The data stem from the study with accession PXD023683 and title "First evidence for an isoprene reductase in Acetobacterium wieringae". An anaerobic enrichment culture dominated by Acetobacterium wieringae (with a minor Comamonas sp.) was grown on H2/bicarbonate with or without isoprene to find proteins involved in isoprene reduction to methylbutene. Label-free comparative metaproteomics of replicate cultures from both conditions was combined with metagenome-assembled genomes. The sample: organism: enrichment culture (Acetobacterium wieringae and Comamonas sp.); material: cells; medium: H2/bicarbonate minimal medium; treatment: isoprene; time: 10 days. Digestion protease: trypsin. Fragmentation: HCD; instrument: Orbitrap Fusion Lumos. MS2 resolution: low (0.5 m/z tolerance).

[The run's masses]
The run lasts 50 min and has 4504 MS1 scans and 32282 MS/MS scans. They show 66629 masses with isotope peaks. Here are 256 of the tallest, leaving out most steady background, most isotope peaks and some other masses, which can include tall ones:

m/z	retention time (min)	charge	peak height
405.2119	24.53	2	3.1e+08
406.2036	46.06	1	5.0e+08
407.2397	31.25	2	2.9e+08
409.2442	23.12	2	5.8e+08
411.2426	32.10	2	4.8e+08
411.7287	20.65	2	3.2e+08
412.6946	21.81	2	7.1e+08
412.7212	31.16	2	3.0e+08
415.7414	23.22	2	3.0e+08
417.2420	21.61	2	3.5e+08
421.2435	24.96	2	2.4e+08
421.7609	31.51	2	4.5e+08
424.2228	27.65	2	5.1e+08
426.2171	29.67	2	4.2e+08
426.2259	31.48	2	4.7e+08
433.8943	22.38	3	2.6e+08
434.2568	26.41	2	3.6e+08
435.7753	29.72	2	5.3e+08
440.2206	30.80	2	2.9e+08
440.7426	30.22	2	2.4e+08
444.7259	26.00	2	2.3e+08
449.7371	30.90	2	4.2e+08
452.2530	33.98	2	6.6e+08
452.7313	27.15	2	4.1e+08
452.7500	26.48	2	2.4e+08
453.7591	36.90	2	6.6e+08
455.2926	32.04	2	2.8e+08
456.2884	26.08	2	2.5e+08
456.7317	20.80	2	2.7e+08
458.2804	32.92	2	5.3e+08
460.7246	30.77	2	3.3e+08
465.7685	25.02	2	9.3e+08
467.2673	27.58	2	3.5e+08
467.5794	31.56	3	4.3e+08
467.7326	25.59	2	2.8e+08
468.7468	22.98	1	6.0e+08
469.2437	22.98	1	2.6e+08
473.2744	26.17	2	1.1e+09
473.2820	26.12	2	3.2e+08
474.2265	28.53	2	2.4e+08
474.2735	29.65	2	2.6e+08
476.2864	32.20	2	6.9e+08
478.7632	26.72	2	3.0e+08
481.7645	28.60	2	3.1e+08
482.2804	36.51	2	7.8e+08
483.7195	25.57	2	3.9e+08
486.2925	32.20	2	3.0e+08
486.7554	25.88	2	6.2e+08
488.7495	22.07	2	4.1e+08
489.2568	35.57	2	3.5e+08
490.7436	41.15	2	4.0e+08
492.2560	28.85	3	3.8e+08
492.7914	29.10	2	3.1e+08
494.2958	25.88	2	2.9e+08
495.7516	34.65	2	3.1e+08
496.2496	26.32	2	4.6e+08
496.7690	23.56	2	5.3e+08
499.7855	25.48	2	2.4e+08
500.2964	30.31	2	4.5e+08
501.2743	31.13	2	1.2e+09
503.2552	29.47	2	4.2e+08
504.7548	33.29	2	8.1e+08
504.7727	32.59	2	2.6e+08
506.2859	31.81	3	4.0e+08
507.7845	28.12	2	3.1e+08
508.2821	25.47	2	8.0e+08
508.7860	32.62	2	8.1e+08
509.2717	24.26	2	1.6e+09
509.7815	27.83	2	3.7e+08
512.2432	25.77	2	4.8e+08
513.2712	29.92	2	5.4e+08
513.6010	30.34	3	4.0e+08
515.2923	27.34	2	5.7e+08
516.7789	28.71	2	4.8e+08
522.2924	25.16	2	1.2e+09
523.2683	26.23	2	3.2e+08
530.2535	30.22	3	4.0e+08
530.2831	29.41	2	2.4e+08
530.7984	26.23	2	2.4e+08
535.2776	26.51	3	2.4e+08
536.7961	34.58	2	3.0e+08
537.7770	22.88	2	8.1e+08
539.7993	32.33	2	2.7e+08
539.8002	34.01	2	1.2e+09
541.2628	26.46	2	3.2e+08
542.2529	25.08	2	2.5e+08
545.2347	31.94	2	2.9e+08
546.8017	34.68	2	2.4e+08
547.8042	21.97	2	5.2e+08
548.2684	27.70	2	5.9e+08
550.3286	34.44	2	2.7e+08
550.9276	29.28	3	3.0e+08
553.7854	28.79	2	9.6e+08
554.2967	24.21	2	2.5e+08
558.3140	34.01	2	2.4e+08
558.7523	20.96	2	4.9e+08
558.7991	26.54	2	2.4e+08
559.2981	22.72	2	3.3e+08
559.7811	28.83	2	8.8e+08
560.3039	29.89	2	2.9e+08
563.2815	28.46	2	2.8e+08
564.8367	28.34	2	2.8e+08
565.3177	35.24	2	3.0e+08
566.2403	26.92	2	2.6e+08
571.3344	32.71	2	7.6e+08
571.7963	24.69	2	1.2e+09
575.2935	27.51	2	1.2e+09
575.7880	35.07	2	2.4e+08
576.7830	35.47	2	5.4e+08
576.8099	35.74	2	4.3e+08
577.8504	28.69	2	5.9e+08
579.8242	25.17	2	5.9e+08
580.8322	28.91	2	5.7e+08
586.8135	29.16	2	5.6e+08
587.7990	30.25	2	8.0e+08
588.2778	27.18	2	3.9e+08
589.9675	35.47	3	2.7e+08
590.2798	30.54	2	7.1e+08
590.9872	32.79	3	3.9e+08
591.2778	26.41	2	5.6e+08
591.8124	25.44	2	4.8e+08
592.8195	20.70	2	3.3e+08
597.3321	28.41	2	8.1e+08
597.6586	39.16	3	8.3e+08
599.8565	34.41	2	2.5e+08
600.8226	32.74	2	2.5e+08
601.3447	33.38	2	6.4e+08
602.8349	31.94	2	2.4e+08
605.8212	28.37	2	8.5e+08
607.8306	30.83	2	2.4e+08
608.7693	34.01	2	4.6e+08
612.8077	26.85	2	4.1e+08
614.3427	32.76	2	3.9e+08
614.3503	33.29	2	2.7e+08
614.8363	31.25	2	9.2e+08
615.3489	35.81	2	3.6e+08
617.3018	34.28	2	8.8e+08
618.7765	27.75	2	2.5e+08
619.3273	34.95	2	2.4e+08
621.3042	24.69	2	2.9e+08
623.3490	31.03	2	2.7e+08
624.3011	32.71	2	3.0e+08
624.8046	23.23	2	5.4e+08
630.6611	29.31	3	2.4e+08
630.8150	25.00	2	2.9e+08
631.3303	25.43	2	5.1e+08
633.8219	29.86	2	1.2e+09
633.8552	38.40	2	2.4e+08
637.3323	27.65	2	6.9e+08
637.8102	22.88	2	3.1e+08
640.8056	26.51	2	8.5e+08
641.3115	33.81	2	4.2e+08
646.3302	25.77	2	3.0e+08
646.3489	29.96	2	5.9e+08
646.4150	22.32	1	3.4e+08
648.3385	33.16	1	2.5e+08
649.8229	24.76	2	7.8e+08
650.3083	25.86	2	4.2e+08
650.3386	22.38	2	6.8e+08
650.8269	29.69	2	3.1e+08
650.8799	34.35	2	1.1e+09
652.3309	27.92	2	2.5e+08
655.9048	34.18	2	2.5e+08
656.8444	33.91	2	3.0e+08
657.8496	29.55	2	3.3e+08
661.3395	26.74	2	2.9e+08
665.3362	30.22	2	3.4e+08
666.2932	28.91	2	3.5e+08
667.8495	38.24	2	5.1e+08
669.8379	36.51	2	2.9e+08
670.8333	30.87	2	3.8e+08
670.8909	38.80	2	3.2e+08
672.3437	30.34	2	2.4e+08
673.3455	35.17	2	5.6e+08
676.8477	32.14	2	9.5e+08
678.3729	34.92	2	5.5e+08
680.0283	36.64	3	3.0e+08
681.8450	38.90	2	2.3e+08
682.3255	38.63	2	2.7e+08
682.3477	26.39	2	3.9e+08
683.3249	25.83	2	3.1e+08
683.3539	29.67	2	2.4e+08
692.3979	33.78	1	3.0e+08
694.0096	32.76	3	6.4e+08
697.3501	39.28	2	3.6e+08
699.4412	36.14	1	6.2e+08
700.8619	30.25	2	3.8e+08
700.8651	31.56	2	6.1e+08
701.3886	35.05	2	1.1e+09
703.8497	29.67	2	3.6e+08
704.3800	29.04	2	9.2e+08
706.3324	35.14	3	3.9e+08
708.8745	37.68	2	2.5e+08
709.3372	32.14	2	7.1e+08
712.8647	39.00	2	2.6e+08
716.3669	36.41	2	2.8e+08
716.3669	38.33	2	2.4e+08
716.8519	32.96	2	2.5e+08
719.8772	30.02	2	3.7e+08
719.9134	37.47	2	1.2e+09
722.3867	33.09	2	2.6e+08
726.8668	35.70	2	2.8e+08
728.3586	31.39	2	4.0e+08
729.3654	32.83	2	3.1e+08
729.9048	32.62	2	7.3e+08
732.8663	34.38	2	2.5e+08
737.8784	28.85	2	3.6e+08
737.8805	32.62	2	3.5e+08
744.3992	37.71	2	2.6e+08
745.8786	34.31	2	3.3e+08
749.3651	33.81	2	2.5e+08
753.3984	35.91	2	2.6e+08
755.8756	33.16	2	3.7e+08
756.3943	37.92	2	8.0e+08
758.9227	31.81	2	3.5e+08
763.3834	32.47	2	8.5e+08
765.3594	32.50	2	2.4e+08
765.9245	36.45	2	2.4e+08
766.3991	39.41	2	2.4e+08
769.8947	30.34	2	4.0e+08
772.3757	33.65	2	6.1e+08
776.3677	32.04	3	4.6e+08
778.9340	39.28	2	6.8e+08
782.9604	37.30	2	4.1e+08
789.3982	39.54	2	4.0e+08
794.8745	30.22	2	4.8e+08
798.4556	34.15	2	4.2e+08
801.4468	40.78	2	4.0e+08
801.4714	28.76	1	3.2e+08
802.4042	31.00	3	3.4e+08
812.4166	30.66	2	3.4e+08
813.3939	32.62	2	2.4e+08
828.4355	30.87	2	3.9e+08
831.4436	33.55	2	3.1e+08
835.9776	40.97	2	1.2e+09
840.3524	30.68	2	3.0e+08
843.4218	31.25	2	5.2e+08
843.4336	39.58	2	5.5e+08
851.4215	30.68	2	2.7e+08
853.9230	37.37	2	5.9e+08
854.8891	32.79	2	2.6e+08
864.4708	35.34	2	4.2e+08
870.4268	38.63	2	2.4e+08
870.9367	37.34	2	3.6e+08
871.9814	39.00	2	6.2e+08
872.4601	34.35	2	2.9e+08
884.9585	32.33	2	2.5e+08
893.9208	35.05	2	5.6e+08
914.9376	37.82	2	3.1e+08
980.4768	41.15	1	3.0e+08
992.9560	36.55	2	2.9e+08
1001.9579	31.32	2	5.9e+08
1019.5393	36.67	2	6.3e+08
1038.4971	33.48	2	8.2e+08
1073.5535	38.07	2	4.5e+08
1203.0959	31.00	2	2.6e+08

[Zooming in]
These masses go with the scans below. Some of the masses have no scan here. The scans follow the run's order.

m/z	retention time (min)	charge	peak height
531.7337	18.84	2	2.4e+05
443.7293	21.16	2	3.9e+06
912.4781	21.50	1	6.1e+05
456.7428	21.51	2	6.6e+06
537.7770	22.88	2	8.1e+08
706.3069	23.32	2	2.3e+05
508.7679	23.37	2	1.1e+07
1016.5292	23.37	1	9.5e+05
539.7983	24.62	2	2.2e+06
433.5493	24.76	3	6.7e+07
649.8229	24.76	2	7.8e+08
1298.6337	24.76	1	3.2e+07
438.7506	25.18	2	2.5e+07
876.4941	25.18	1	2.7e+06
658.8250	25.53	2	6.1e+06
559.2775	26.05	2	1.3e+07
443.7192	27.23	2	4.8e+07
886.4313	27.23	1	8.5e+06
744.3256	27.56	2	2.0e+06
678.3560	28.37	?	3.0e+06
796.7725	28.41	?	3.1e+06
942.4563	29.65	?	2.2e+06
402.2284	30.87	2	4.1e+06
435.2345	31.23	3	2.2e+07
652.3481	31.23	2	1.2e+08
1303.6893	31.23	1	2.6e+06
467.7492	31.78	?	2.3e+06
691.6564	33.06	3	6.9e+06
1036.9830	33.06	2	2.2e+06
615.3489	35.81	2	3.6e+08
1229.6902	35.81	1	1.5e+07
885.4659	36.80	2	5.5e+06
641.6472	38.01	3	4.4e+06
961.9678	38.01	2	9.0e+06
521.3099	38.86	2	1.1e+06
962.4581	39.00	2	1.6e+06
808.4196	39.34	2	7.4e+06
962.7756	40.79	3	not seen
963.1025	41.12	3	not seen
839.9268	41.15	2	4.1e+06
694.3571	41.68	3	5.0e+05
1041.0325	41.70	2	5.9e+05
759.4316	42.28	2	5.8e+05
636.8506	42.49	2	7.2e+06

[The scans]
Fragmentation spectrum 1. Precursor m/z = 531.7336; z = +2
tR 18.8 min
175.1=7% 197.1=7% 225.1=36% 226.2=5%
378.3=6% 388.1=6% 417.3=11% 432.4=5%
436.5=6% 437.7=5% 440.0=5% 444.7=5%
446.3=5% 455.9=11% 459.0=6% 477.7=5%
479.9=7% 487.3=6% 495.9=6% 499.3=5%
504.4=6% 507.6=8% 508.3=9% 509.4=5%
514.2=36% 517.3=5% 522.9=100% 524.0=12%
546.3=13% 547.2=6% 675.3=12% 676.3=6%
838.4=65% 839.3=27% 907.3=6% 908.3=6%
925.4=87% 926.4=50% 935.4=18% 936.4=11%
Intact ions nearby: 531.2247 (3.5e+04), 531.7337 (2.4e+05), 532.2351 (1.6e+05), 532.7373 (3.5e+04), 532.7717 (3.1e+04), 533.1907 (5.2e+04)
Ion assignments: {"y1": 175.1, "y3": 417.3, "y4": 546.3, "y5": 675.3, "y6": 838.4, "y7": 925.4, "b2": 225.1, "b3": 388.1, "b4": 517.3, "y7-H2O": 907.3, "b4-H2O": 499.3, "a2": 197.1, "precursor-H2O^2+": 522.9, "y4 M+1": 547.2, "y5 M+1": 676.3, "y6 M+1": 839.3, "y7 M+1": 926.4}
Peptide: HSYEENQR (confidence 99%)

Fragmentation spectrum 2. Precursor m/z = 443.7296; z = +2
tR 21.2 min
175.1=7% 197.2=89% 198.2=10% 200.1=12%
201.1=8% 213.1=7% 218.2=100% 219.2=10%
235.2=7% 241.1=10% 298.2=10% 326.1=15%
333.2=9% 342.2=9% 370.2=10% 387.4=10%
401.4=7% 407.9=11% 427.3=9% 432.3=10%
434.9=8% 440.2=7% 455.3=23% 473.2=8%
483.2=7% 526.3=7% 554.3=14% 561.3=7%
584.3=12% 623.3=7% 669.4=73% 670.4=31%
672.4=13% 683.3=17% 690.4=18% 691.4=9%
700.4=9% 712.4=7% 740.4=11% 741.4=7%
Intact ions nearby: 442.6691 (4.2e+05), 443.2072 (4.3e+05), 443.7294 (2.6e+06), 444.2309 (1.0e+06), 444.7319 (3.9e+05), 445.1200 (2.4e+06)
Ion assignments: {"y2": 218.2, "y4": 432.3, "y5": 561.3, "y6": 690.4, "b2": 197.2, "b3": 326.1, "b4": 455.3, "b6": 669.4, "b7": 740.4, "y2-H2O": 200.1, "y6-H2O": 672.4, "a3": 298.2, "a7": 712.4, "precursor-H2O^2+": 434.9, "b6 M+1": 670.4, "y6 M+1": 691.4}
Peptide: VPEEDVAK (confidence 95%)

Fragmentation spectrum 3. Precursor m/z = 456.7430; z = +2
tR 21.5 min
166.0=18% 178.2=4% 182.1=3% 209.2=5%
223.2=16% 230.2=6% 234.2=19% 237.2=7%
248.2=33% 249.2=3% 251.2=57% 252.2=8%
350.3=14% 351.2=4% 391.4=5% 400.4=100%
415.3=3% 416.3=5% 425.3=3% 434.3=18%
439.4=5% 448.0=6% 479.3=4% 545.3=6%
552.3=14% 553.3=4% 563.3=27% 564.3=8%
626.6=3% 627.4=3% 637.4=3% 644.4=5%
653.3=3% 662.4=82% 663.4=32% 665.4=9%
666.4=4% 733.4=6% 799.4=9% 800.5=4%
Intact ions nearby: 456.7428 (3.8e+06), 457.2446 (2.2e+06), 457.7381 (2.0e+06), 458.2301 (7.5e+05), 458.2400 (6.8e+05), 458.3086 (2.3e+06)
Ion assignments: {"y2": 248.2, "y4": 434.3, "y5": 563.3, "y6": 662.4, "y7": 799.4, "y7^2+": 400.4, "b2": 251.2, "b3": 350.3, "b4": 479.3, "b6": 665.4, "y2-H2O": 230.2, "y4-H2O": 416.3, "y5-H2O": 545.3, "y6-H2O": 644.4, "b2-NH3": 234.2, "a2": 223.2, "a6": 637.4, "b3 M+1": 351.2, "y5 M+1": 564.3, "y6 M+1": 663.4, "b6 M+1": 666.4, "y7 M+1": 800.5}
Peptide: LHVEGETK (confidence 99%)

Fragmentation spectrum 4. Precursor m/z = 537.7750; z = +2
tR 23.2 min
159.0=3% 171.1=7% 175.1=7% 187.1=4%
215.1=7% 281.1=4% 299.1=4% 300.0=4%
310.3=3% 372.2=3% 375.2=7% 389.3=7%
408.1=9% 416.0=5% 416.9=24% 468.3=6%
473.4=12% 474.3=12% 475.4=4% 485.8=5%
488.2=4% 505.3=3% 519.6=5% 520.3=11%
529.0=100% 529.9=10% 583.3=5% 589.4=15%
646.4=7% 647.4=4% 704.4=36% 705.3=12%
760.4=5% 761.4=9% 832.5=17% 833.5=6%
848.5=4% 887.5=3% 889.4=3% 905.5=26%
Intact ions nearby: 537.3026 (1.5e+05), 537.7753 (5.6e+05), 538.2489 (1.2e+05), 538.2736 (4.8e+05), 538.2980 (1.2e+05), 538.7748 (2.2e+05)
Ion assignments: {"y1": 175.1, "y3": 375.2, "y4": 474.3, "y5": 589.4, "y6": 704.4, "y7": 832.5, "y7^2+": 416.9, "y8^2+": 473.4, "b4-H2O": 468.3, "b5-H2O": 583.3, "a2": 215.1, "precursor-H2O^2+": 529.0, "y4 M+1": 475.4, "y6 M+1": 705.3, "y7 M+1": 833.5}
Peptide: ELKDDVAER (confidence 99%)

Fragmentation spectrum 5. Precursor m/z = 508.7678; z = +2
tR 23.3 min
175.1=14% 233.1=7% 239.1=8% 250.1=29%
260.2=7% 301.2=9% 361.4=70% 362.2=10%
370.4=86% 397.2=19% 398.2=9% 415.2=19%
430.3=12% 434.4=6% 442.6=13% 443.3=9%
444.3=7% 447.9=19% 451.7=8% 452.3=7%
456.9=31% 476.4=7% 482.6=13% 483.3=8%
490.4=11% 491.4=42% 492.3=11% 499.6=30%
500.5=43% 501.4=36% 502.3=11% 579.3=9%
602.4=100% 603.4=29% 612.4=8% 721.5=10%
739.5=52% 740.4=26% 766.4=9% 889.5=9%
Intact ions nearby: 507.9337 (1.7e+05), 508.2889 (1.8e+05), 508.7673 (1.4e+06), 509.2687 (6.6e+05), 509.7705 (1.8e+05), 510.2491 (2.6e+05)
Ion assignments: {"y1": 175.1, "y4": 430.3, "y5": 501.4, "y6": 602.4, "y7": 739.5, "y7^2+": 370.4, "b3": 415.2, "y7-H2O": 721.5, "y7-H2O^2+": 361.4, "b2-H2O": 260.2, "b3-H2O": 397.2, "a2": 250.1, "precursor-H2O^2+": 499.6, "y5 M+1": 502.3, "y6 M+1": 603.4, "y7 M+1": 740.4}
Peptide: NYHTAAALR (confidence 99%)

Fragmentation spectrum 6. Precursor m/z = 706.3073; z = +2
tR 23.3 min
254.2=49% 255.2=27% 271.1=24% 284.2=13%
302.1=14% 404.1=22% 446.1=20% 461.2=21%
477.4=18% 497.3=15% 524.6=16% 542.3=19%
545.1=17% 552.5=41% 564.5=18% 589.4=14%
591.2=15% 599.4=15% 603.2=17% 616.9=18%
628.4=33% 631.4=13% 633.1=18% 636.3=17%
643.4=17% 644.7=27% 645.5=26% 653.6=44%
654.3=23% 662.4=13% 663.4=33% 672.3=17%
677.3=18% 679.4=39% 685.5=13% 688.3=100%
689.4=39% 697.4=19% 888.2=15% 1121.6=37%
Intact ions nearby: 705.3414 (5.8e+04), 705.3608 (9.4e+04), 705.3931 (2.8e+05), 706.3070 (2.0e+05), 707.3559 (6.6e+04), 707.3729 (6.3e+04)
Ion assignments: none made
Peptide: no reliable match

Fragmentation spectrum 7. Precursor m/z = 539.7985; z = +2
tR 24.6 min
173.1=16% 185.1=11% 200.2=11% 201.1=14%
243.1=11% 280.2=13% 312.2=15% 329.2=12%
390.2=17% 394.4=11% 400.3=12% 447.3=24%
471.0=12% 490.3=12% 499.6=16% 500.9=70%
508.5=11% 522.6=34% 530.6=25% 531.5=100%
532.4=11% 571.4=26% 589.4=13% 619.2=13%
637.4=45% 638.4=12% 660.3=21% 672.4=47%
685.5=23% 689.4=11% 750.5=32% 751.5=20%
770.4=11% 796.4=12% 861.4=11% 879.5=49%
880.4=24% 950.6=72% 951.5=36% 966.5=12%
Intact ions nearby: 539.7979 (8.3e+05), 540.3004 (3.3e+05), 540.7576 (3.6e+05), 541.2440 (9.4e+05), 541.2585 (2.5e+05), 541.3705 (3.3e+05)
Ion assignments: {"y5": 490.3, "y6": 637.4, "y7": 750.5, "y8": 879.5, "y9": 950.6, "b2": 200.2, "b3": 329.2, "b5": 589.4, "b6": 660.3, "y8-H2O": 861.4, "b3-NH3": 312.2, "b5-H2O": 571.4, "y6 M+1": 638.4, "y7 M+1": 751.5, "y8 M+1": 880.4, "y9 M+1": 951.5}
Peptide: KAEIFANGTK (confidence 99%)

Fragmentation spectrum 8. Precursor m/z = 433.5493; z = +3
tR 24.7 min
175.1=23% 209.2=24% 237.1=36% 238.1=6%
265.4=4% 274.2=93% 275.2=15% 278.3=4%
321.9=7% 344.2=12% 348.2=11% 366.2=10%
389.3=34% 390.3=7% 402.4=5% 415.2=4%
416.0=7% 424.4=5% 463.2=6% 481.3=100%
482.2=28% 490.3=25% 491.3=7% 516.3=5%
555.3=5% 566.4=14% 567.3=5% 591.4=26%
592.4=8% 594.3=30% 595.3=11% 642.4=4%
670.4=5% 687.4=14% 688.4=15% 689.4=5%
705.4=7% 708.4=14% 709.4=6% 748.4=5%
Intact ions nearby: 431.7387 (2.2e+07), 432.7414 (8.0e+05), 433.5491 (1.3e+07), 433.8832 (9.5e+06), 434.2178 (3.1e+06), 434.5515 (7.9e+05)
Ion assignments: {"y1": 175.1, "y2": 274.2, "y3": 389.3, "y4": 490.3, "y5": 591.4, "y6": 705.4, "b2": 237.1, "b3": 366.2, "b4": 481.3, "b5": 594.3, "b6": 708.4, "y6-H2O": 687.4, "y6-NH3": 688.4, "y6-H2O^2+": 344.2, "b3-H2O": 348.2, "b4-H2O": 463.2, "a2": 209.2, "y3 M+1": 390.3, "b4 M+1": 482.2, "y4 M+1": 491.3, "y5 M+1": 592.4, "b5 M+1": 595.3, "y6-NH3 M+1": 689.4, "b6 M+1": 709.4}
Peptide: HVEDLNTTDVR (confidence 99%)

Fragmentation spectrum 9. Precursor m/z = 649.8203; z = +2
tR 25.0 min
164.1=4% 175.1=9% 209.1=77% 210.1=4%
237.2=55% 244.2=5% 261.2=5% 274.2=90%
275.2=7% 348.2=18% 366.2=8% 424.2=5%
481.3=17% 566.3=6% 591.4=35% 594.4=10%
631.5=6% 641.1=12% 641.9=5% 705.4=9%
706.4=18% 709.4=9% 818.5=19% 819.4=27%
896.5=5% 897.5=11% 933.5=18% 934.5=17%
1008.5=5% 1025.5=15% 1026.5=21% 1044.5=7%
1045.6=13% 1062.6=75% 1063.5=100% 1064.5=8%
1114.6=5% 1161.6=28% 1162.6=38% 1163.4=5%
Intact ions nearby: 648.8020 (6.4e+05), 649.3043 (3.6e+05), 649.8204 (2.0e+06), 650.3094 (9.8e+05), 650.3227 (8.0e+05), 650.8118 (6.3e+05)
Same neutral mass as scan 8, in a different charge state and at about the same time. The peaks in common include that scan's b2, b3, b4, b5, y1, y2, y5 and y6.
Ion assignments: {"y1": 175.1, "y2": 274.2, "y5": 591.4, "y6": 705.4, "y7": 818.5, "y8": 933.5, "y9": 1062.6, "y10": 1161.6, "b2": 237.2, "b3": 366.2, "b4": 481.3, "b5": 594.4, "b9": 1025.5, "y9-H2O": 1044.5, "y9-NH3": 1045.6, "b3-H2O": 348.2, "b9-NH3": 1008.5, "a2": 209.1, "a5": 566.3, "precursor-H2O^2+": 641.1}
Peptide: HVEDLNTTDVR (confidence 99%)

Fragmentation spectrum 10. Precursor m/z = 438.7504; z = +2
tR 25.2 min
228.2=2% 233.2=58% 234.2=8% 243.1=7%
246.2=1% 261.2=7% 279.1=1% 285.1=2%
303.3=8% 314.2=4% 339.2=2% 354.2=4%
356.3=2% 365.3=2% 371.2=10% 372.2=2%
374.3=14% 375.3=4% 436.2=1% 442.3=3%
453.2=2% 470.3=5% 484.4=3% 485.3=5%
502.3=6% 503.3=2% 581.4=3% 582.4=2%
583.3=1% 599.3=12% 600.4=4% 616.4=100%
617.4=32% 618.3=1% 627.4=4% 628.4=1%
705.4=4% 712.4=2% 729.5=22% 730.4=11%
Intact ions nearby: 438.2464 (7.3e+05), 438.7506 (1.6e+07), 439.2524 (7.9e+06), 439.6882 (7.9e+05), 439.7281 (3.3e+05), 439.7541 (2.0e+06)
Ion assignments: {"y2": 246.2, "y3": 303.3, "y4": 374.3, "y5": 502.3, "y6": 616.4, "y7": 729.5, "b2": 261.2, "b3": 375.3, "y6-NH3": 599.3, "b2-H2O": 243.1, "a2": 233.2, "y6-NH3 M+1": 600.4, "y6 M+1": 617.4}
Peptide: FINQAGVK (confidence 99%)

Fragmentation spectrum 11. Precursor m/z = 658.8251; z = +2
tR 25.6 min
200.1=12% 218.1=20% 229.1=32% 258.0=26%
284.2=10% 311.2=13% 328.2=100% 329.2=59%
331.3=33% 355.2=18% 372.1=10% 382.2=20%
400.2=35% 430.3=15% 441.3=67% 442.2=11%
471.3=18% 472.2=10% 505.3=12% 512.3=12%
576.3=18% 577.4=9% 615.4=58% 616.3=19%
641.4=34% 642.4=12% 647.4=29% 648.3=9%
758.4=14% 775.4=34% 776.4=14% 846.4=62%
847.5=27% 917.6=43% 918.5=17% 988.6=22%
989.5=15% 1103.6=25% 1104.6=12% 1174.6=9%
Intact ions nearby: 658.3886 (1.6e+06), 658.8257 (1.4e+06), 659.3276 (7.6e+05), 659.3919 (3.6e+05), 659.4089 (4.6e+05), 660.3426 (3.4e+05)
Ion assignments: {"y2": 218.1, "y5": 505.3, "y6": 576.3, "y7": 647.4, "y8": 775.4, "y9": 846.4, "y10": 917.6, "y11": 988.6, "y12": 1103.6, "y13": 1174.6, "b5": 400.2, "b6": 471.3, "y2-H2O": 200.1, "y8-NH3": 758.4, "b4-H2O": 311.2, "b5-H2O": 382.2, "a5": 372.1, "y6 M+1": 577.4, "y7 M+1": 648.3, "y8 M+1": 776.4, "y9 M+1": 847.5, "y10 M+1": 918.5, "y11 M+1": 989.5, "y12 M+1": 1104.6}
Peptide: AAADAAAQAATDAAK (confidence 99%)

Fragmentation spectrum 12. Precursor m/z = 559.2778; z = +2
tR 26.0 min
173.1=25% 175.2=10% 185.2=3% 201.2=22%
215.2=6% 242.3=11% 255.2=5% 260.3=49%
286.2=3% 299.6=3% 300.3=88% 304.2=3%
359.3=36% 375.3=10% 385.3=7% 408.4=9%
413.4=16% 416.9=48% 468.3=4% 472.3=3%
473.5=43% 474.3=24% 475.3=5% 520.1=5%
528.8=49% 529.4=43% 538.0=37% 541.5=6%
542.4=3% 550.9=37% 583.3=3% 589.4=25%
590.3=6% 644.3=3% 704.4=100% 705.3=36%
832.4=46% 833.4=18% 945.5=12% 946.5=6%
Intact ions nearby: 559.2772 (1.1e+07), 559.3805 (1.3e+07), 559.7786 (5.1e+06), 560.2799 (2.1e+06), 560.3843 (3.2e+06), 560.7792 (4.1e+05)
Compared with scan 4, this peptide measures about 43.01 Da heavier. The peaks in common include that scan's y1, y3, y4, y5, y6, y7, y7^2+ and y8^2+.
Ion assignments: {"y1": 175.2, "y2": 304.2, "y3": 375.3, "y4": 474.3, "y5": 589.4, "y6": 704.4, "y7": 832.4, "y7^2+": 416.9, "y8": 945.5, "y8^2+": 473.5, "b1": 173.1, "b4": 529.4, "b5": 644.3, "b8^2+": 472.3, "y4 M+1": 475.3, "y5 M+1": 590.3, "y6 M+1": 705.3, "y7 M+1": 833.4, "y8 M+1": 946.5}
Peptide: (+43.01)-ELKDDVAER (confidence 85%)

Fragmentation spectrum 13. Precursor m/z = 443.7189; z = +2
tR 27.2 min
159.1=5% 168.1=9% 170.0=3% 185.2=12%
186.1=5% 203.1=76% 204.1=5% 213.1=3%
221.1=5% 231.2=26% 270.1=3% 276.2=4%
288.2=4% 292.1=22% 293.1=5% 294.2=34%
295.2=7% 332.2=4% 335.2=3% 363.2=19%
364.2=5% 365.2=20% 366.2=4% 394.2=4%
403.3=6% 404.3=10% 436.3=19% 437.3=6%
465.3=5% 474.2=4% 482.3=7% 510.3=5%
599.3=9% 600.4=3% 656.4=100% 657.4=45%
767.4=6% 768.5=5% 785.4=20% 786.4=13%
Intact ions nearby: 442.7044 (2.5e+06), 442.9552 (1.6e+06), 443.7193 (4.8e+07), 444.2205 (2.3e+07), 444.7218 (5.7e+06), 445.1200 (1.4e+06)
Ion assignments: {"y2": 294.2, "y3": 365.2, "y4": 436.3, "y5": 599.3, "y6": 656.4, "y7": 785.4, "b2": 231.2, "b3": 288.2, "y2-H2O": 276.2, "y7-H2O": 767.4, "b2-H2O": 213.1, "b3-H2O": 270.1, "a2": 203.1, "y3 M+1": 366.2, "y4 M+1": 437.3, "y5 M+1": 600.4, "y6 M+1": 657.4, "y7 M+1": 786.4}
Peptide: TEGYAAFK (confidence 99%)

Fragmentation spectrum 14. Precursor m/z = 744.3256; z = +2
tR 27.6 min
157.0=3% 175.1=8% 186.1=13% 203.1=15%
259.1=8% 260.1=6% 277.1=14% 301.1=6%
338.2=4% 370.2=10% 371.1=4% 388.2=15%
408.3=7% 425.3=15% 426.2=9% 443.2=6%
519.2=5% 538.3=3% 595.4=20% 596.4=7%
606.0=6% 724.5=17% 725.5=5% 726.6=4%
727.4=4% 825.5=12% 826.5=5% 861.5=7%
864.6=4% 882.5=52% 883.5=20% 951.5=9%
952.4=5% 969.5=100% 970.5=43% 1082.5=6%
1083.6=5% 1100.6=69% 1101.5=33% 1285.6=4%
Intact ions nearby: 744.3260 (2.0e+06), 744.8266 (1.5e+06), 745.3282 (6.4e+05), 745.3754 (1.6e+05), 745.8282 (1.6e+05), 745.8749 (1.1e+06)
Ion assignments: {"y2": 338.2, "y3": 425.3, "y4": 538.3, "y5": 595.4, "y6": 724.5, "y7": 825.5, "y8": 882.5, "y9": 969.5, "y10": 1100.6, "b2": 203.1, "b3": 260.1, "b4": 388.2, "b5": 519.2, "y3-NH3": 408.3, "y8-H2O": 864.6, "y9-H2O": 951.5, "y10-H2O": 1082.5, "y11-H2O^2+": 606.0, "b2-NH3": 186.1, "b4-H2O": 370.2, "a2 or y1": 175.1, "y5 M+1": 596.4, "y6 M+1": 725.5, "y7 M+1": 826.5, "y8 M+1": 883.5, "y9 M+1": 970.5, "y10 M+1": 1101.5}
Peptide: SDGQMSGTEGLSYR (confidence 99%)

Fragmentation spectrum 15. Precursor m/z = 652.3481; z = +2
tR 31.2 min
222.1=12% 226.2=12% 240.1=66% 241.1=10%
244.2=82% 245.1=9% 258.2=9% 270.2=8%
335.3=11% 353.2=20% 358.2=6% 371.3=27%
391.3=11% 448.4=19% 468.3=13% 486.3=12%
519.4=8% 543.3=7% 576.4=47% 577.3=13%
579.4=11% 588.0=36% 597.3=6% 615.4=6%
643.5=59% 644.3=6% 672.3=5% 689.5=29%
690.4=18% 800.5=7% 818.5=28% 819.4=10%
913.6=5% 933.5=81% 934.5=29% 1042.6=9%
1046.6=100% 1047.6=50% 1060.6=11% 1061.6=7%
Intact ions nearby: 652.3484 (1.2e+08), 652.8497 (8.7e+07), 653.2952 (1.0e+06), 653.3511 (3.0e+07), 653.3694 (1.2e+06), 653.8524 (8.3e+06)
Ion assignments: {"y2": 244.2, "y3": 391.3, "y4": 448.4, "y5": 519.4, "y6": 576.4, "y7": 689.5, "y8": 818.5, "y9": 933.5, "y10": 1046.6, "y11^2+": 588.0, "b2": 258.2, "b3": 371.3, "b4": 486.3, "b5": 615.4, "b9": 913.6, "b10": 1060.6, "y2-H2O": 226.2, "y7-NH3": 672.3, "y8-H2O": 800.5, "b2-H2O": 240.1, "b3-H2O": 353.2, "b4-H2O": 468.3, "b5-H2O": 597.3, "b10-H2O": 1042.6, "precursor-H2O^2+": 643.5, "y6 M+1": 577.3, "y8 M+1": 819.4, "y9 M+1": 934.5, "y10 M+1": 1047.6, "b10 M+1": 1061.6}
Peptide: EKLDELGAGFPK (confidence 99%)

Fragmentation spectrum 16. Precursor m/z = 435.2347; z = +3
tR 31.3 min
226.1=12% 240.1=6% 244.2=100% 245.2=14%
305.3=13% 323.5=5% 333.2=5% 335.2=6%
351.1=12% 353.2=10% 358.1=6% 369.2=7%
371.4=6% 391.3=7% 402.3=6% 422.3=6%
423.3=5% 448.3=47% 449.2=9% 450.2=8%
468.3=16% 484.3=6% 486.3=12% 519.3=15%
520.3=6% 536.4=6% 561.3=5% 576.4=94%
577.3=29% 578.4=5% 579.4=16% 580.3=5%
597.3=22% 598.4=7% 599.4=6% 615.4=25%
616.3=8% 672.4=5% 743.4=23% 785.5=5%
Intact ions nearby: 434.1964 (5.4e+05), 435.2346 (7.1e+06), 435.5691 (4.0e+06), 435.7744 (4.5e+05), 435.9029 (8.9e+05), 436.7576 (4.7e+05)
The same neutral mass as scan 15, in a different charge state and at about the same time. The peaks in common include scan 15's b3, b4, b5, y2, y3, y4, y5 and y6.
Ion assignments: {"y2": 244.2, "y3": 391.3, "y4": 448.3, "y5": 519.3, "y6": 576.4, "b3": 371.4, "b4": 486.3, "b5": 615.4, "b7": 785.5, "y2-H2O": 226.1, "y7-NH3": 672.4, "b2-H2O": 240.1, "b3-H2O": 353.2, "b4-H2O": 468.3, "b5-H2O": 597.3, "y4 M+1": 449.2, "y5 M+1": 520.3, "y6 M+1": 577.3, "b5 M+1": 616.3}
Peptide: EKLDELGAGFPK (confidence 99%)

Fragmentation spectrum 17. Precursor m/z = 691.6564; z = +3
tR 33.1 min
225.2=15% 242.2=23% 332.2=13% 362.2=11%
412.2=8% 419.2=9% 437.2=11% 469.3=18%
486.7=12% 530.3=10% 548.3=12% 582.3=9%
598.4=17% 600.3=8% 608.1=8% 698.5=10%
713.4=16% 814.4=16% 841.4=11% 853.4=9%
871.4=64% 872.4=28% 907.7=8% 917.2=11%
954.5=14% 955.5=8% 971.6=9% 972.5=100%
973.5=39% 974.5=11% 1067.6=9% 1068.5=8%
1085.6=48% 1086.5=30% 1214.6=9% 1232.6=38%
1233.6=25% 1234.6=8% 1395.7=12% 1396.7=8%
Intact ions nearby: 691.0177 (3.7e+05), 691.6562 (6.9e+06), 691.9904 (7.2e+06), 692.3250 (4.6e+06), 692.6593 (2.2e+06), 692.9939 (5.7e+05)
Ion assignments: {"y3": 332.2, "y4": 469.3, "y5": 598.4, "y6": 713.4, "y7": 814.4, "y8": 871.4, "y9": 972.5, "y9^2+": 486.7, "y10": 1085.6, "y11": 1232.6, "y12": 1395.7, "y12^2+": 698.5, "b2": 242.2, "b7": 841.4, "y8-H2O": 853.4, "y9-H2O": 954.5, "y10-H2O": 1067.6, "y11-H2O": 1214.6, "y11-H2O^2+": 608.1, "y16-H2O^2+": 907.7, "y17-H2O^2+": 971.6, "b2-NH3": 225.2, "y8 M+1": 872.4, "y9-H2O M+1": 955.5, "y9 M+1": 973.5, "y10 M+1": 1086.5, "y11 M+1": 1233.6, "y12 M+1": 1396.7}
Peptide: LQGYDTYFLTGTDEHGQK (confidence 99%)

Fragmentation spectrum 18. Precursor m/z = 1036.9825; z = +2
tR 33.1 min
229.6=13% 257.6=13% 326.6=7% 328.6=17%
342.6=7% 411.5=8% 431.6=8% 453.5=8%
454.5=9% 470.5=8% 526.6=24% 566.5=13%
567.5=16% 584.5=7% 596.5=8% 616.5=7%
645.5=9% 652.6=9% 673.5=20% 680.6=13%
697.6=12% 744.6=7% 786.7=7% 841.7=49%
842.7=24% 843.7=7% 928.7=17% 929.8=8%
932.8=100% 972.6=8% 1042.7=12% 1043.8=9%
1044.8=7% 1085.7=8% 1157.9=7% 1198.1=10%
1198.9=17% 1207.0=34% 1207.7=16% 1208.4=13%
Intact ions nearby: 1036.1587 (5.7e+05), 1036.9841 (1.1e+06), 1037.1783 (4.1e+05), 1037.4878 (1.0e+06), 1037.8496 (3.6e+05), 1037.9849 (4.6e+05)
The same neutral mass as scan 17, in a different charge state and at about the same time. The peaks in common include that scan's b7, y9 and y10.
Ion assignments: {"y9": 972.6, "y10": 1085.7, "b7": 841.7, "b7 M+1": 842.7}
Peptide: LQGYDTYFLTGTDEHGQK (confidence 60%)

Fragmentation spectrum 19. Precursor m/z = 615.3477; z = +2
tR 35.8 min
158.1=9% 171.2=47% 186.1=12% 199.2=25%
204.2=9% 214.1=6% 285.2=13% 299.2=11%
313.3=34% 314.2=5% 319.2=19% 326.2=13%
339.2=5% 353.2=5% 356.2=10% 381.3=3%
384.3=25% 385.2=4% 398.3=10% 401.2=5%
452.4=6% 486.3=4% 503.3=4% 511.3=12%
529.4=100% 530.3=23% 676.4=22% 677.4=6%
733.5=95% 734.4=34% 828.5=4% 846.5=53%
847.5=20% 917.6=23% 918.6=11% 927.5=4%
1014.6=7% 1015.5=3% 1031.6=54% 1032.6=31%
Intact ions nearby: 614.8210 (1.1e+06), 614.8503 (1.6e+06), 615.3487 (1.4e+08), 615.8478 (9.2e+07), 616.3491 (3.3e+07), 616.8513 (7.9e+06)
Ion assignments: {"y2": 204.2, "y3": 319.2, "y5": 529.4, "y6": 676.4, "y7": 733.5, "y8": 846.5, "y9": 917.6, "y10": 1031.6, "b2": 199.2, "b3": 313.3, "b4": 384.3, "y2-H2O": 186.1, "y5-H2O": 511.3, "y8-H2O": 828.5, "y10-NH3": 1014.6, "a2": 171.2, "a3": 285.2, "a4": 356.2, "b4 M+1": 385.2, "y5 M+1": 530.3, "y6 M+1": 677.4, "y7 M+1": 734.4, "y8 M+1": 847.5, "y9 M+1": 918.6, "y10-NH3 M+1": 1015.5, "y10 M+1": 1032.6}
Peptide: VVNALGFPIDGK (confidence 99%)

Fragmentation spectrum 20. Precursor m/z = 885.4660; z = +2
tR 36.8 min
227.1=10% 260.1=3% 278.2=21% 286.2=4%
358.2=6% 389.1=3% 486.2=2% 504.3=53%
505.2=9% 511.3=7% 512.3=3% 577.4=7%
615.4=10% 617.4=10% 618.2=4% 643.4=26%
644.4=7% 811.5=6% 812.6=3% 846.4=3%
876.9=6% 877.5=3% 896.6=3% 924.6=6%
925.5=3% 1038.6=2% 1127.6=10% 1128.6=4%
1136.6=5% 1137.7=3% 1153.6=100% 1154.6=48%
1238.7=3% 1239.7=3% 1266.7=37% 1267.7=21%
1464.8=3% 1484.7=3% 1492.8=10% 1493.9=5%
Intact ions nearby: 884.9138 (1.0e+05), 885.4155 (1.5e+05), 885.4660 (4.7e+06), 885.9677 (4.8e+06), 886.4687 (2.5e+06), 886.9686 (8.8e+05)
Ion assignments: {"y2": 278.2, "y4": 504.3, "y5": 617.4, "y7": 846.4, "y10": 1127.6, "y13": 1484.7, "b2": 286.2, "b5": 643.4, "b7": 811.5, "b8": 924.6, "b9": 1038.6, "b10": 1153.6, "b10^2+": 577.4, "b11": 1266.7, "b13": 1492.8, "y2-H2O": 260.1, "y4-H2O": 486.2, "b10-NH3": 1136.6, "a5": 615.4, "a8": 896.6, "a11": 1238.7, "a13": 1464.8, "y4 M+1": 505.2, "b5 M+1": 644.4, "b7 M+1": 812.6, "b8 M+1": 925.5, "y10 M+1": 1128.6, "b10-NH3 M+1": 1137.7, "b10 M+1": 1154.6, "b11 M+1": 1267.7, "b13 M+1": 1493.9}
Peptide: REPFIPAINDIPEMK (confidence 99%)

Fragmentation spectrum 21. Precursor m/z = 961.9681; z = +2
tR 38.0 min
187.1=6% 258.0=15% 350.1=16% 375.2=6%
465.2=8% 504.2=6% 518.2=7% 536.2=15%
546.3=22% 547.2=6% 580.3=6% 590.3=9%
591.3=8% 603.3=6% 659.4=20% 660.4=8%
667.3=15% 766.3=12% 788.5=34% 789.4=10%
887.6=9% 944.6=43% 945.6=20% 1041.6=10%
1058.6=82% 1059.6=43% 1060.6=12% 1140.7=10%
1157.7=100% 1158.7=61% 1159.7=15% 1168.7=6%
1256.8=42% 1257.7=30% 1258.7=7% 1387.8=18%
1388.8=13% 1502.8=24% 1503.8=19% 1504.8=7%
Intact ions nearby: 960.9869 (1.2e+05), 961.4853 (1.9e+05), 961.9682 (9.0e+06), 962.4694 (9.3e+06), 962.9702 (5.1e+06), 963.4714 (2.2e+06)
Ion assignments: {"y3": 375.2, "y6": 546.3, "y7": 659.4, "y8": 788.5, "y9": 887.6, "y10": 944.6, "y11": 1058.6, "y12": 1157.7, "y13": 1256.8, "y14": 1387.8, "y15": 1502.8, "b2": 187.1, "b3": 258.0, "b5": 536.2, "b6": 667.3, "b7": 766.3, "y11-NH3": 1041.6, "y12-NH3": 1140.7, "b5-H2O": 518.2, "y6 M+1": 547.2, "y7 M+1": 660.4, "y8 M+1": 789.4, "y10 M+1": 945.6, "y11 M+1": 1059.6, "y12 M+1": 1158.7, "y13 M+1": 1257.7, "y14 M+1": 1388.8, "y15 M+1": 1503.8}
Peptide: ADAYDMVVNGVELGGGSIR (confidence 99%)

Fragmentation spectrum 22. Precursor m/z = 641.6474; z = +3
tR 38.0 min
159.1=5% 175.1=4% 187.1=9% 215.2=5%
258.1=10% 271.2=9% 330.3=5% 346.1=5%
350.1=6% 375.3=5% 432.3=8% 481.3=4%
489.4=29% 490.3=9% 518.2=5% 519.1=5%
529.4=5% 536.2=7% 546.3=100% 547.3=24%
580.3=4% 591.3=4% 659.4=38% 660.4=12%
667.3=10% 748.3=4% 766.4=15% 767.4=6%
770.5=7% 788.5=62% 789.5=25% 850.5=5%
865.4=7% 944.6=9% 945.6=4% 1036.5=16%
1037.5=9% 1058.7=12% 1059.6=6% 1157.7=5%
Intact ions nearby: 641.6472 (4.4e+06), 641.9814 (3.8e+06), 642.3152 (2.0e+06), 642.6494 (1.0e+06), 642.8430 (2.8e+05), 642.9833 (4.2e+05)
The same neutral mass as scan 21, at another charge and at about the same time. Shared peaks include scan 21's b7, y3, y6, y7, y8, y10, y11 and y12.
Ion assignments: {"y1": 175.1, "y3": 375.3, "y4": 432.3, "y5": 489.4, "y6": 546.3, "y7": 659.4, "y7^2+": 330.3, "y8": 788.5, "y10": 944.6, "y11": 1058.7, "y12": 1157.7, "b2": 187.1, "b3": 258.1, "b5": 536.2, "b6": 667.3, "b7": 766.4, "b8": 865.4, "b10": 1036.5, "y2-NH3": 271.2, "y6-NH3": 529.4, "y8-H2O": 770.5, "b5-H2O": 518.2, "b7-H2O": 748.3, "b9-H2O^2+": 481.3, "a2": 159.1, "y6 M+1": 547.3, "y7 M+1": 660.4, "b7 M+1": 767.4, "y8 M+1": 789.5, "y10 M+1": 945.6, "b10 M+1": 1037.5, "y11 M+1": 1059.6}
Peptide: ADAYDMVVNGVELGGGSIR (confidence 99%)

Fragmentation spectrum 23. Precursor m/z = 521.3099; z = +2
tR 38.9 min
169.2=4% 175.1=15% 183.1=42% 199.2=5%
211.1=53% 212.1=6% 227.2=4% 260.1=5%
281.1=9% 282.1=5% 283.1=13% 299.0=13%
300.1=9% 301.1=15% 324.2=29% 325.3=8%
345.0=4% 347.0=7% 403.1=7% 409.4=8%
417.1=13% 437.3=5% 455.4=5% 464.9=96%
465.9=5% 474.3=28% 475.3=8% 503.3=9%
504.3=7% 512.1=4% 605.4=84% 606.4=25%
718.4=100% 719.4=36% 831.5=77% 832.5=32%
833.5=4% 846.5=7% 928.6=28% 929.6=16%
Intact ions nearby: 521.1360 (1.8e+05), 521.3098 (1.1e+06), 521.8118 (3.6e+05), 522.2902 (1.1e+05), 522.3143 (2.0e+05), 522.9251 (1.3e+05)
Ion assignments: {"y1": 175.1, "y3": 403.1, "y4": 474.3, "y5": 605.4, "y6": 718.4, "y7": 831.5, "y8": 928.6, "y8^2+": 464.9, "b2": 211.1, "b3": 324.2, "b4": 437.3, "a2": 183.1, "a4": 409.4, "y4 M+1": 475.3, "y5 M+1": 606.4, "y6 M+1": 719.4, "y7 M+1": 832.5, "y8 M+1": 929.6}
Peptide: LPLIMALDR (confidence 99%)

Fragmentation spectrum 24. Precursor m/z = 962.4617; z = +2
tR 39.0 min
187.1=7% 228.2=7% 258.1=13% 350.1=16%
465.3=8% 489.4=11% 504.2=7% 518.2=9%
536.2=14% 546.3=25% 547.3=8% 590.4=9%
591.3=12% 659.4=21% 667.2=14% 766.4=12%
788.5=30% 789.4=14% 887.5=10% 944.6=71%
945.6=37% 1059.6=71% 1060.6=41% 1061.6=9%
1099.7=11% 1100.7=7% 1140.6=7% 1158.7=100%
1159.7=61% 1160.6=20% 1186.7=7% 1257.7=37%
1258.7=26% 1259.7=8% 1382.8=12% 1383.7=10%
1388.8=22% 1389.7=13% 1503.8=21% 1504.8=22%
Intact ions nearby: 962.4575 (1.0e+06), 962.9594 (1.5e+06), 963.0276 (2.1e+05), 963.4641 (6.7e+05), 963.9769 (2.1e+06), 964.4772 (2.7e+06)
Against scan 21, the neutral mass is about 0.99 Da heavier. Recurring here: that scan's b5, b6, b7, y6, y7, y8, y9 and y10.
Ion assignments: {"y5": 489.4, "y6": 546.3, "y7": 659.4, "y8": 788.5, "y9": 887.5, "y10": 944.6, "y11": 1059.6, "y12": 1158.7, "y13": 1257.7, "y14": 1388.8, "y15": 1503.8, "b2": 187.1, "b3": 258.1, "b5": 536.2, "b6": 667.2, "b7": 766.4, "y12-H2O": 1140.6, "b5-H2O": 518.2, "y6 M+1": 547.3, "y8 M+1": 789.4, "y10 M+1": 945.6, "y11 M+1": 1060.6, "y12 M+1": 1159.7, "y13 M+1": 1258.7, "y14 M+1": 1389.7, "y15 M+1": 1504.8}
Peptide: ADAYDMVVN(+0.98)GVELGGGSIR (confidence 98%)

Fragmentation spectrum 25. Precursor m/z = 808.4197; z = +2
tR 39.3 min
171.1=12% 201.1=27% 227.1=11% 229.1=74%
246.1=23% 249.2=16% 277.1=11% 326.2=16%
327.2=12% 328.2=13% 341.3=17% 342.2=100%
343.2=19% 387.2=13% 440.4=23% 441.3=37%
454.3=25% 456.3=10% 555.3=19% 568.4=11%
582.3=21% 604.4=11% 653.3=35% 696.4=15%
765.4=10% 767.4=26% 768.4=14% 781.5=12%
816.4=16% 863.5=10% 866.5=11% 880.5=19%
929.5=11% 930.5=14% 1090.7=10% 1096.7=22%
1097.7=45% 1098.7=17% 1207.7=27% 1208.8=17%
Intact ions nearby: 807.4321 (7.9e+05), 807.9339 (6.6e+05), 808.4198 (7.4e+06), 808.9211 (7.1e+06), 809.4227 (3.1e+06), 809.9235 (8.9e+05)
Ion assignments: {"y3": 246.1, "b2": 229.1, "b3": 342.2, "b4": 441.3, "b5": 555.3, "b7": 781.5, "b8": 880.5, "b11": 1207.7, "b8-NH3": 863.5, "a2": 201.1, "b11 M+1": 1208.8}
Peptide: DLLVNPEVQQAYLGG (confidence 99%)

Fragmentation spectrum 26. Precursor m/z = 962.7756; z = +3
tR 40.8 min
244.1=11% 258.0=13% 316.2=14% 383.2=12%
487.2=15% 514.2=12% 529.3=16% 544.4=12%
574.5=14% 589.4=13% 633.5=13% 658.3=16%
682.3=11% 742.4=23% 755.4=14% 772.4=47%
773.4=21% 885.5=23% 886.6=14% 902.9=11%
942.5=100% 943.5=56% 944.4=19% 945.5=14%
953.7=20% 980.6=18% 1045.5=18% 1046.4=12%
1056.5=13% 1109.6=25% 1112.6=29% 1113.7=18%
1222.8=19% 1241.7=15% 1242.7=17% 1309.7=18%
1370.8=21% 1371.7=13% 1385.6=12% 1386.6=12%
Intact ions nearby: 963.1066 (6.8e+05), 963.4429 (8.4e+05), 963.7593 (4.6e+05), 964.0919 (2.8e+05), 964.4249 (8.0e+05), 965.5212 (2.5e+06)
Ion assignments: {"y4": 487.2, "y5": 544.4, "y6": 658.3, "y7": 772.4, "y8": 885.5, "y9": 942.5, "y11": 1112.6, "y12": 1241.7, "y14^2+": 742.4, "b10": 1045.5, "y7-NH3": 755.4, "b4-H2O": 383.2, "b13-H2O": 1385.6, "b13-NH3": 1386.6, "y2 or y4^2+": 244.1, "y13 or b26^2+": 1370.8, "y7 M+1": 773.4, "y8 M+1": 886.6, "y9 M+1": 943.5, "b10 M+1": 1046.4, "y11 M+1": 1113.7}
Peptide: GDMPASEEEVQETIEEGIGINNGWGPK (confidence 90%)

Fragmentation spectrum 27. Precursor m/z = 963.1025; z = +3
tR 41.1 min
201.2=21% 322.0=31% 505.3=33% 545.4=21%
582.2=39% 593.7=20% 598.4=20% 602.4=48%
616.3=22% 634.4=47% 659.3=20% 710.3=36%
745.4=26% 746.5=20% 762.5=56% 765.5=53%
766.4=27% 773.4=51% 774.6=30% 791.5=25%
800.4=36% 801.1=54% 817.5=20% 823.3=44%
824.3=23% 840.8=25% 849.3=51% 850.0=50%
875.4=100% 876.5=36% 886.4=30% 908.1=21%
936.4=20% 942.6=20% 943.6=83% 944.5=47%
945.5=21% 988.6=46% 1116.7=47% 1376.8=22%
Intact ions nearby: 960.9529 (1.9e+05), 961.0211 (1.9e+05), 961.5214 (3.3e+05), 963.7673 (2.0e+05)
Ion assignments: none made
Peptide: no peptide assigned

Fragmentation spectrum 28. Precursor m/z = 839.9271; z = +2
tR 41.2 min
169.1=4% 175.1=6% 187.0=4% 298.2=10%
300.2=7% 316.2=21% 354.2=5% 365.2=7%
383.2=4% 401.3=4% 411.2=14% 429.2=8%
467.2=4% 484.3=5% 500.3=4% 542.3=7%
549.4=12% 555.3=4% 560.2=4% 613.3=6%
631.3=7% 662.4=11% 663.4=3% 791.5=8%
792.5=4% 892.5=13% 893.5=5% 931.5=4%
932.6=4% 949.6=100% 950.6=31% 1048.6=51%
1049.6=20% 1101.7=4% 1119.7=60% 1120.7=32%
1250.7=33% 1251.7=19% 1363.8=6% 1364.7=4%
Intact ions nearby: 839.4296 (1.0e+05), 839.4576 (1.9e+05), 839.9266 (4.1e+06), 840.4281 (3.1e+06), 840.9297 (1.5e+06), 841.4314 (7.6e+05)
Ion assignments: {"y1": 175.1, "y5": 549.4, "y6": 662.4, "y7": 791.5, "y8": 892.5, "y9": 949.6, "y10": 1048.6, "y11": 1119.7, "y12": 1250.7, "y13": 1363.8, "b2": 187.0, "b3": 316.2, "b4": 429.2, "b5": 560.2, "b6": 631.3, "y9-H2O": 931.5, "y11-H2O": 1101.7, "b2-H2O": 169.1, "b3-H2O": 298.2, "b4-H2O": 411.2, "b5-H2O": 542.3, "b6-H2O": 613.3, "a4": 401.3, "y6 M+1": 663.4, "y7 M+1": 792.5, "y8 M+1": 893.5, "y9 M+1": 950.6, "y10 M+1": 1049.6, "y11 M+1": 1120.7, "y12 M+1": 1251.7, "y13 M+1": 1364.7}
Peptide: EGELMAVGTEIGAFVR (confidence 99%)

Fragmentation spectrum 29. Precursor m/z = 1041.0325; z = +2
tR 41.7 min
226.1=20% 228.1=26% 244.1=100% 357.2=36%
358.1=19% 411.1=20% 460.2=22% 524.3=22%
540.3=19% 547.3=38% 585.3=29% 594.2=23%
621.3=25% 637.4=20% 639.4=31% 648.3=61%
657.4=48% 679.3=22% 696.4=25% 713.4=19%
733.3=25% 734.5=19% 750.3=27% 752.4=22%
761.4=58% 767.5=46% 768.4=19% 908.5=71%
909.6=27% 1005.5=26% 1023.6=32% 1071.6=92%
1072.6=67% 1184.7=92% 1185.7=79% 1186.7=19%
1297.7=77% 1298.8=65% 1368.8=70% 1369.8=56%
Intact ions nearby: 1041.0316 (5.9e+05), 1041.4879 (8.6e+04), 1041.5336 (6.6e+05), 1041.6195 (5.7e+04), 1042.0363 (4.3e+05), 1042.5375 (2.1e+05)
Ion assignments: {"y2": 244.1, "y4": 460.2, "y5": 547.3, "y6": 648.3, "y7": 761.4, "y8": 908.5, "y9": 1071.6, "y10": 1184.7, "y11": 1297.7, "y12": 1368.8, "b2": 228.1, "b3": 357.2, "b5": 585.3, "b6": 713.4, "y2-H2O": 226.1, "b6-NH3": 696.4, "b7-NH3": 767.5, "b7-NH3 M+1": 768.4, "y8 M+1": 909.6, "y9 M+1": 1072.6, "y10 M+1": 1185.7, "y11 M+1": 1298.8, "y12 M+1": 1369.8}
Peptide: LNENNQALLYFLTSTDPK (confidence 99%)

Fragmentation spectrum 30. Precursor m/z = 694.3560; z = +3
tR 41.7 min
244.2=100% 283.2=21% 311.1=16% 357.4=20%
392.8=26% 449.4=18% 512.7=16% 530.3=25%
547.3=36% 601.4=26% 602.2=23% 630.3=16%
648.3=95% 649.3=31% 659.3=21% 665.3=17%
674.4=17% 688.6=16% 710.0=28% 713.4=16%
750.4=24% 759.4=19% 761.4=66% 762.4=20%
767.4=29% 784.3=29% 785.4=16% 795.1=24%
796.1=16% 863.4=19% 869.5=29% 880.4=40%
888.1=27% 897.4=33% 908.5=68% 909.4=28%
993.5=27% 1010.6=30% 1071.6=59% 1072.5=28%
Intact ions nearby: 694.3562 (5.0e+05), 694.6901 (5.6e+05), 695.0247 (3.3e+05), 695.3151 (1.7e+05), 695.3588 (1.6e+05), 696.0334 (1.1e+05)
The same neutral mass as scan 29, at another charge and at about the same time. Shared peaks include that scan's b6, y2, y5, y6, y7, y8 and y9.
Ion assignments: {"y2": 244.2, "y5": 547.3, "y6": 648.3, "y7": 761.4, "y8": 908.5, "y9": 1071.6, "y15^2+": 863.4, "b6": 713.4, "b7": 784.3, "b7^2+": 392.8, "b8": 897.4, "b8^2+": 449.4, "b9": 1010.6, "y5-NH3": 530.3, "y6-H2O": 630.3, "b8-NH3": 880.4, "b9-NH3": 993.5, "precursor-H2O^3+": 688.6, "y7 M+1": 762.4, "b7 M+1": 785.4, "y8 M+1": 909.4, "y9 M+1": 1072.5}
Peptide: LNENNQALLYFLTSTDPK (confidence 99%)

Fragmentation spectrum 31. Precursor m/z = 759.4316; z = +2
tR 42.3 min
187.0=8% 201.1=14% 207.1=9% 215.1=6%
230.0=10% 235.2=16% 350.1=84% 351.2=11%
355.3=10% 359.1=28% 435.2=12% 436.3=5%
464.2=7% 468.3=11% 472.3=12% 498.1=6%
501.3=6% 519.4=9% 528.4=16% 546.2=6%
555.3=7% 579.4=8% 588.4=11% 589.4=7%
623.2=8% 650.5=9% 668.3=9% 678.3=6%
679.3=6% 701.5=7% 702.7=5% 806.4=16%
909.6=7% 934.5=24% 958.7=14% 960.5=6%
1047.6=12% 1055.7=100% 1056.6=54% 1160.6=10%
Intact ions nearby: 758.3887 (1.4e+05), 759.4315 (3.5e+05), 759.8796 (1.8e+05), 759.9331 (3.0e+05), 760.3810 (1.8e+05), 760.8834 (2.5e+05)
Ion assignments: {"y4": 501.3, "y5": 588.4, "y6": 701.5, "y9": 958.7, "y10": 1055.7, "y10^2+": 528.4, "b2": 235.2, "b3": 350.1, "y10-H2O^2+": 519.4, "a2": 207.1, "a4": 435.2, "b3 M+1": 351.2, "y10 M+1": 1056.6}
Peptide: YADIPGSLISILQK (confidence 99%)

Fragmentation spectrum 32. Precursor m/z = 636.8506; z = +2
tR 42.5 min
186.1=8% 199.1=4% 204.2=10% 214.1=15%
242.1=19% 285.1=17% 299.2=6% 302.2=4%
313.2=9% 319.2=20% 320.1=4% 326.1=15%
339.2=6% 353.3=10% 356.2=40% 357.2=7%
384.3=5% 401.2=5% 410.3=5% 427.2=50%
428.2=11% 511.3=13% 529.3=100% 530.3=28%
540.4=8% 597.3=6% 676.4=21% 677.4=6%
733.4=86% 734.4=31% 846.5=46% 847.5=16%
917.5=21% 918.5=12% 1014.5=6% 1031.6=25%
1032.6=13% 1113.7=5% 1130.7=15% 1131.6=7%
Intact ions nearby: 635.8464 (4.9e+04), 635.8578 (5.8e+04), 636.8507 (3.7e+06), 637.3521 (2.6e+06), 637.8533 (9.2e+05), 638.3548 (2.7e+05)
Relative to scan 19, the neutral mass is about 43.01 Da heavier. The peaks in common include that scan's y2, y3, y5, y6, y7, y8, y9 and y10. Shifted by that mass: that scan's b2 to 242.1, b3 to 356.2, b4 to 427.2.
Ion assignments: {"y2": 204.2, "y3": 319.2, "y5": 529.3, "y6": 676.4, "y7": 733.4, "y8": 846.5, "y9": 917.5, "y10": 1031.6, "y11": 1130.7, "b2": 242.1, "b3": 356.2, "b4": 427.2, "b5": 540.4, "b6": 597.3, "y2-H2O": 186.1, "y3-NH3": 302.2, "y5-H2O": 511.3, "y10-NH3": 1014.5, "y11-NH3": 1113.7, "b3-NH3": 339.2, "b4-NH3": 410.3, "a2": 214.1, "b3 M+1": 357.2, "b4 M+1": 428.2, "y5 M+1": 530.3, "y6 M+1": 677.4, "y7 M+1": 734.4, "y8 M+1": 847.5, "y9 M+1": 918.5, "y10 M+1": 1032.6, "y11 M+1": 1131.6}
Peptide: (+43.01)-VVNALGFPIDGK (confidence 90%)

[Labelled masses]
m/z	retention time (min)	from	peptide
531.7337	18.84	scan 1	HSYEENQR
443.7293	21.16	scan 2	VPEEDVAK
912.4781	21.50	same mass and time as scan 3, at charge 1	LHVEGETK
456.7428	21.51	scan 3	LHVEGETK
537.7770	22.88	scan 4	ELKDDVAER
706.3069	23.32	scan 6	unknown
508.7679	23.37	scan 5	NYHTAAALR
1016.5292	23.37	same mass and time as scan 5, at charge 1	NYHTAAALR
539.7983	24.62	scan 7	KAEIFANGTK
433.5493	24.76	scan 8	HVEDLNTTDVR
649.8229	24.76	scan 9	HVEDLNTTDVR
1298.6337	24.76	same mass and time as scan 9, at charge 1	HVEDLNTTDVR
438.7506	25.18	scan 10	FINQAGVK
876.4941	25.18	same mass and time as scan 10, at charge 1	FINQAGVK
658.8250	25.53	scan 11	AAADAAAQAATDAAK
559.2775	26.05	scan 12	(+43.01)-ELKDDVAER
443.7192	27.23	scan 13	TEGYAAFK
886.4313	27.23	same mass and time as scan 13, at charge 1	TEGYAAFK
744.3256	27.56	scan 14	SDGQMSGTEGLSYR
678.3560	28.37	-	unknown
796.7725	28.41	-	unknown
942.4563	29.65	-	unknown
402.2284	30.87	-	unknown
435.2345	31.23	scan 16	EKLDELGAGFPK
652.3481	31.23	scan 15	EKLDELGAGFPK
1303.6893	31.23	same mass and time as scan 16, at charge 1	EKLDELGAGFPK
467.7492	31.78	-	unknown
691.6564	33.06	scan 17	LQGYDTYFLTGTDEHGQK
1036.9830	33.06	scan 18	LQGYDTYFLTGTDEHGQK (uncertain)
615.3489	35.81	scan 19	VVNALGFPIDGK
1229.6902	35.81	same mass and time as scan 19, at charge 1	VVNALGFPIDGK
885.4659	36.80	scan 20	REPFIPAINDIPEMK
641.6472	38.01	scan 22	ADAYDMVVNGVELGGGSIR
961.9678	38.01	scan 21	ADAYDMVVNGVELGGGSIR
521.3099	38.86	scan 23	LPLIMALDR
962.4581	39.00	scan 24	ADAYDMVVN(+0.98)GVELGGGSIR
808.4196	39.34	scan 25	DLLVNPEVQQAYLGG
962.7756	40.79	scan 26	GDMPASEEEVQETIEEGIGINNGWGPK
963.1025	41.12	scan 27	unknown
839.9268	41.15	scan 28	EGELMAVGTEIGAFVR
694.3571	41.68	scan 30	LNENNQALLYFLTSTDPK
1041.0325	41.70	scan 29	LNENNQALLYFLTSTDPK
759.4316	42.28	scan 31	YADIPGSLISILQK
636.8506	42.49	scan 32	(+43.01)-VVNALGFPIDGK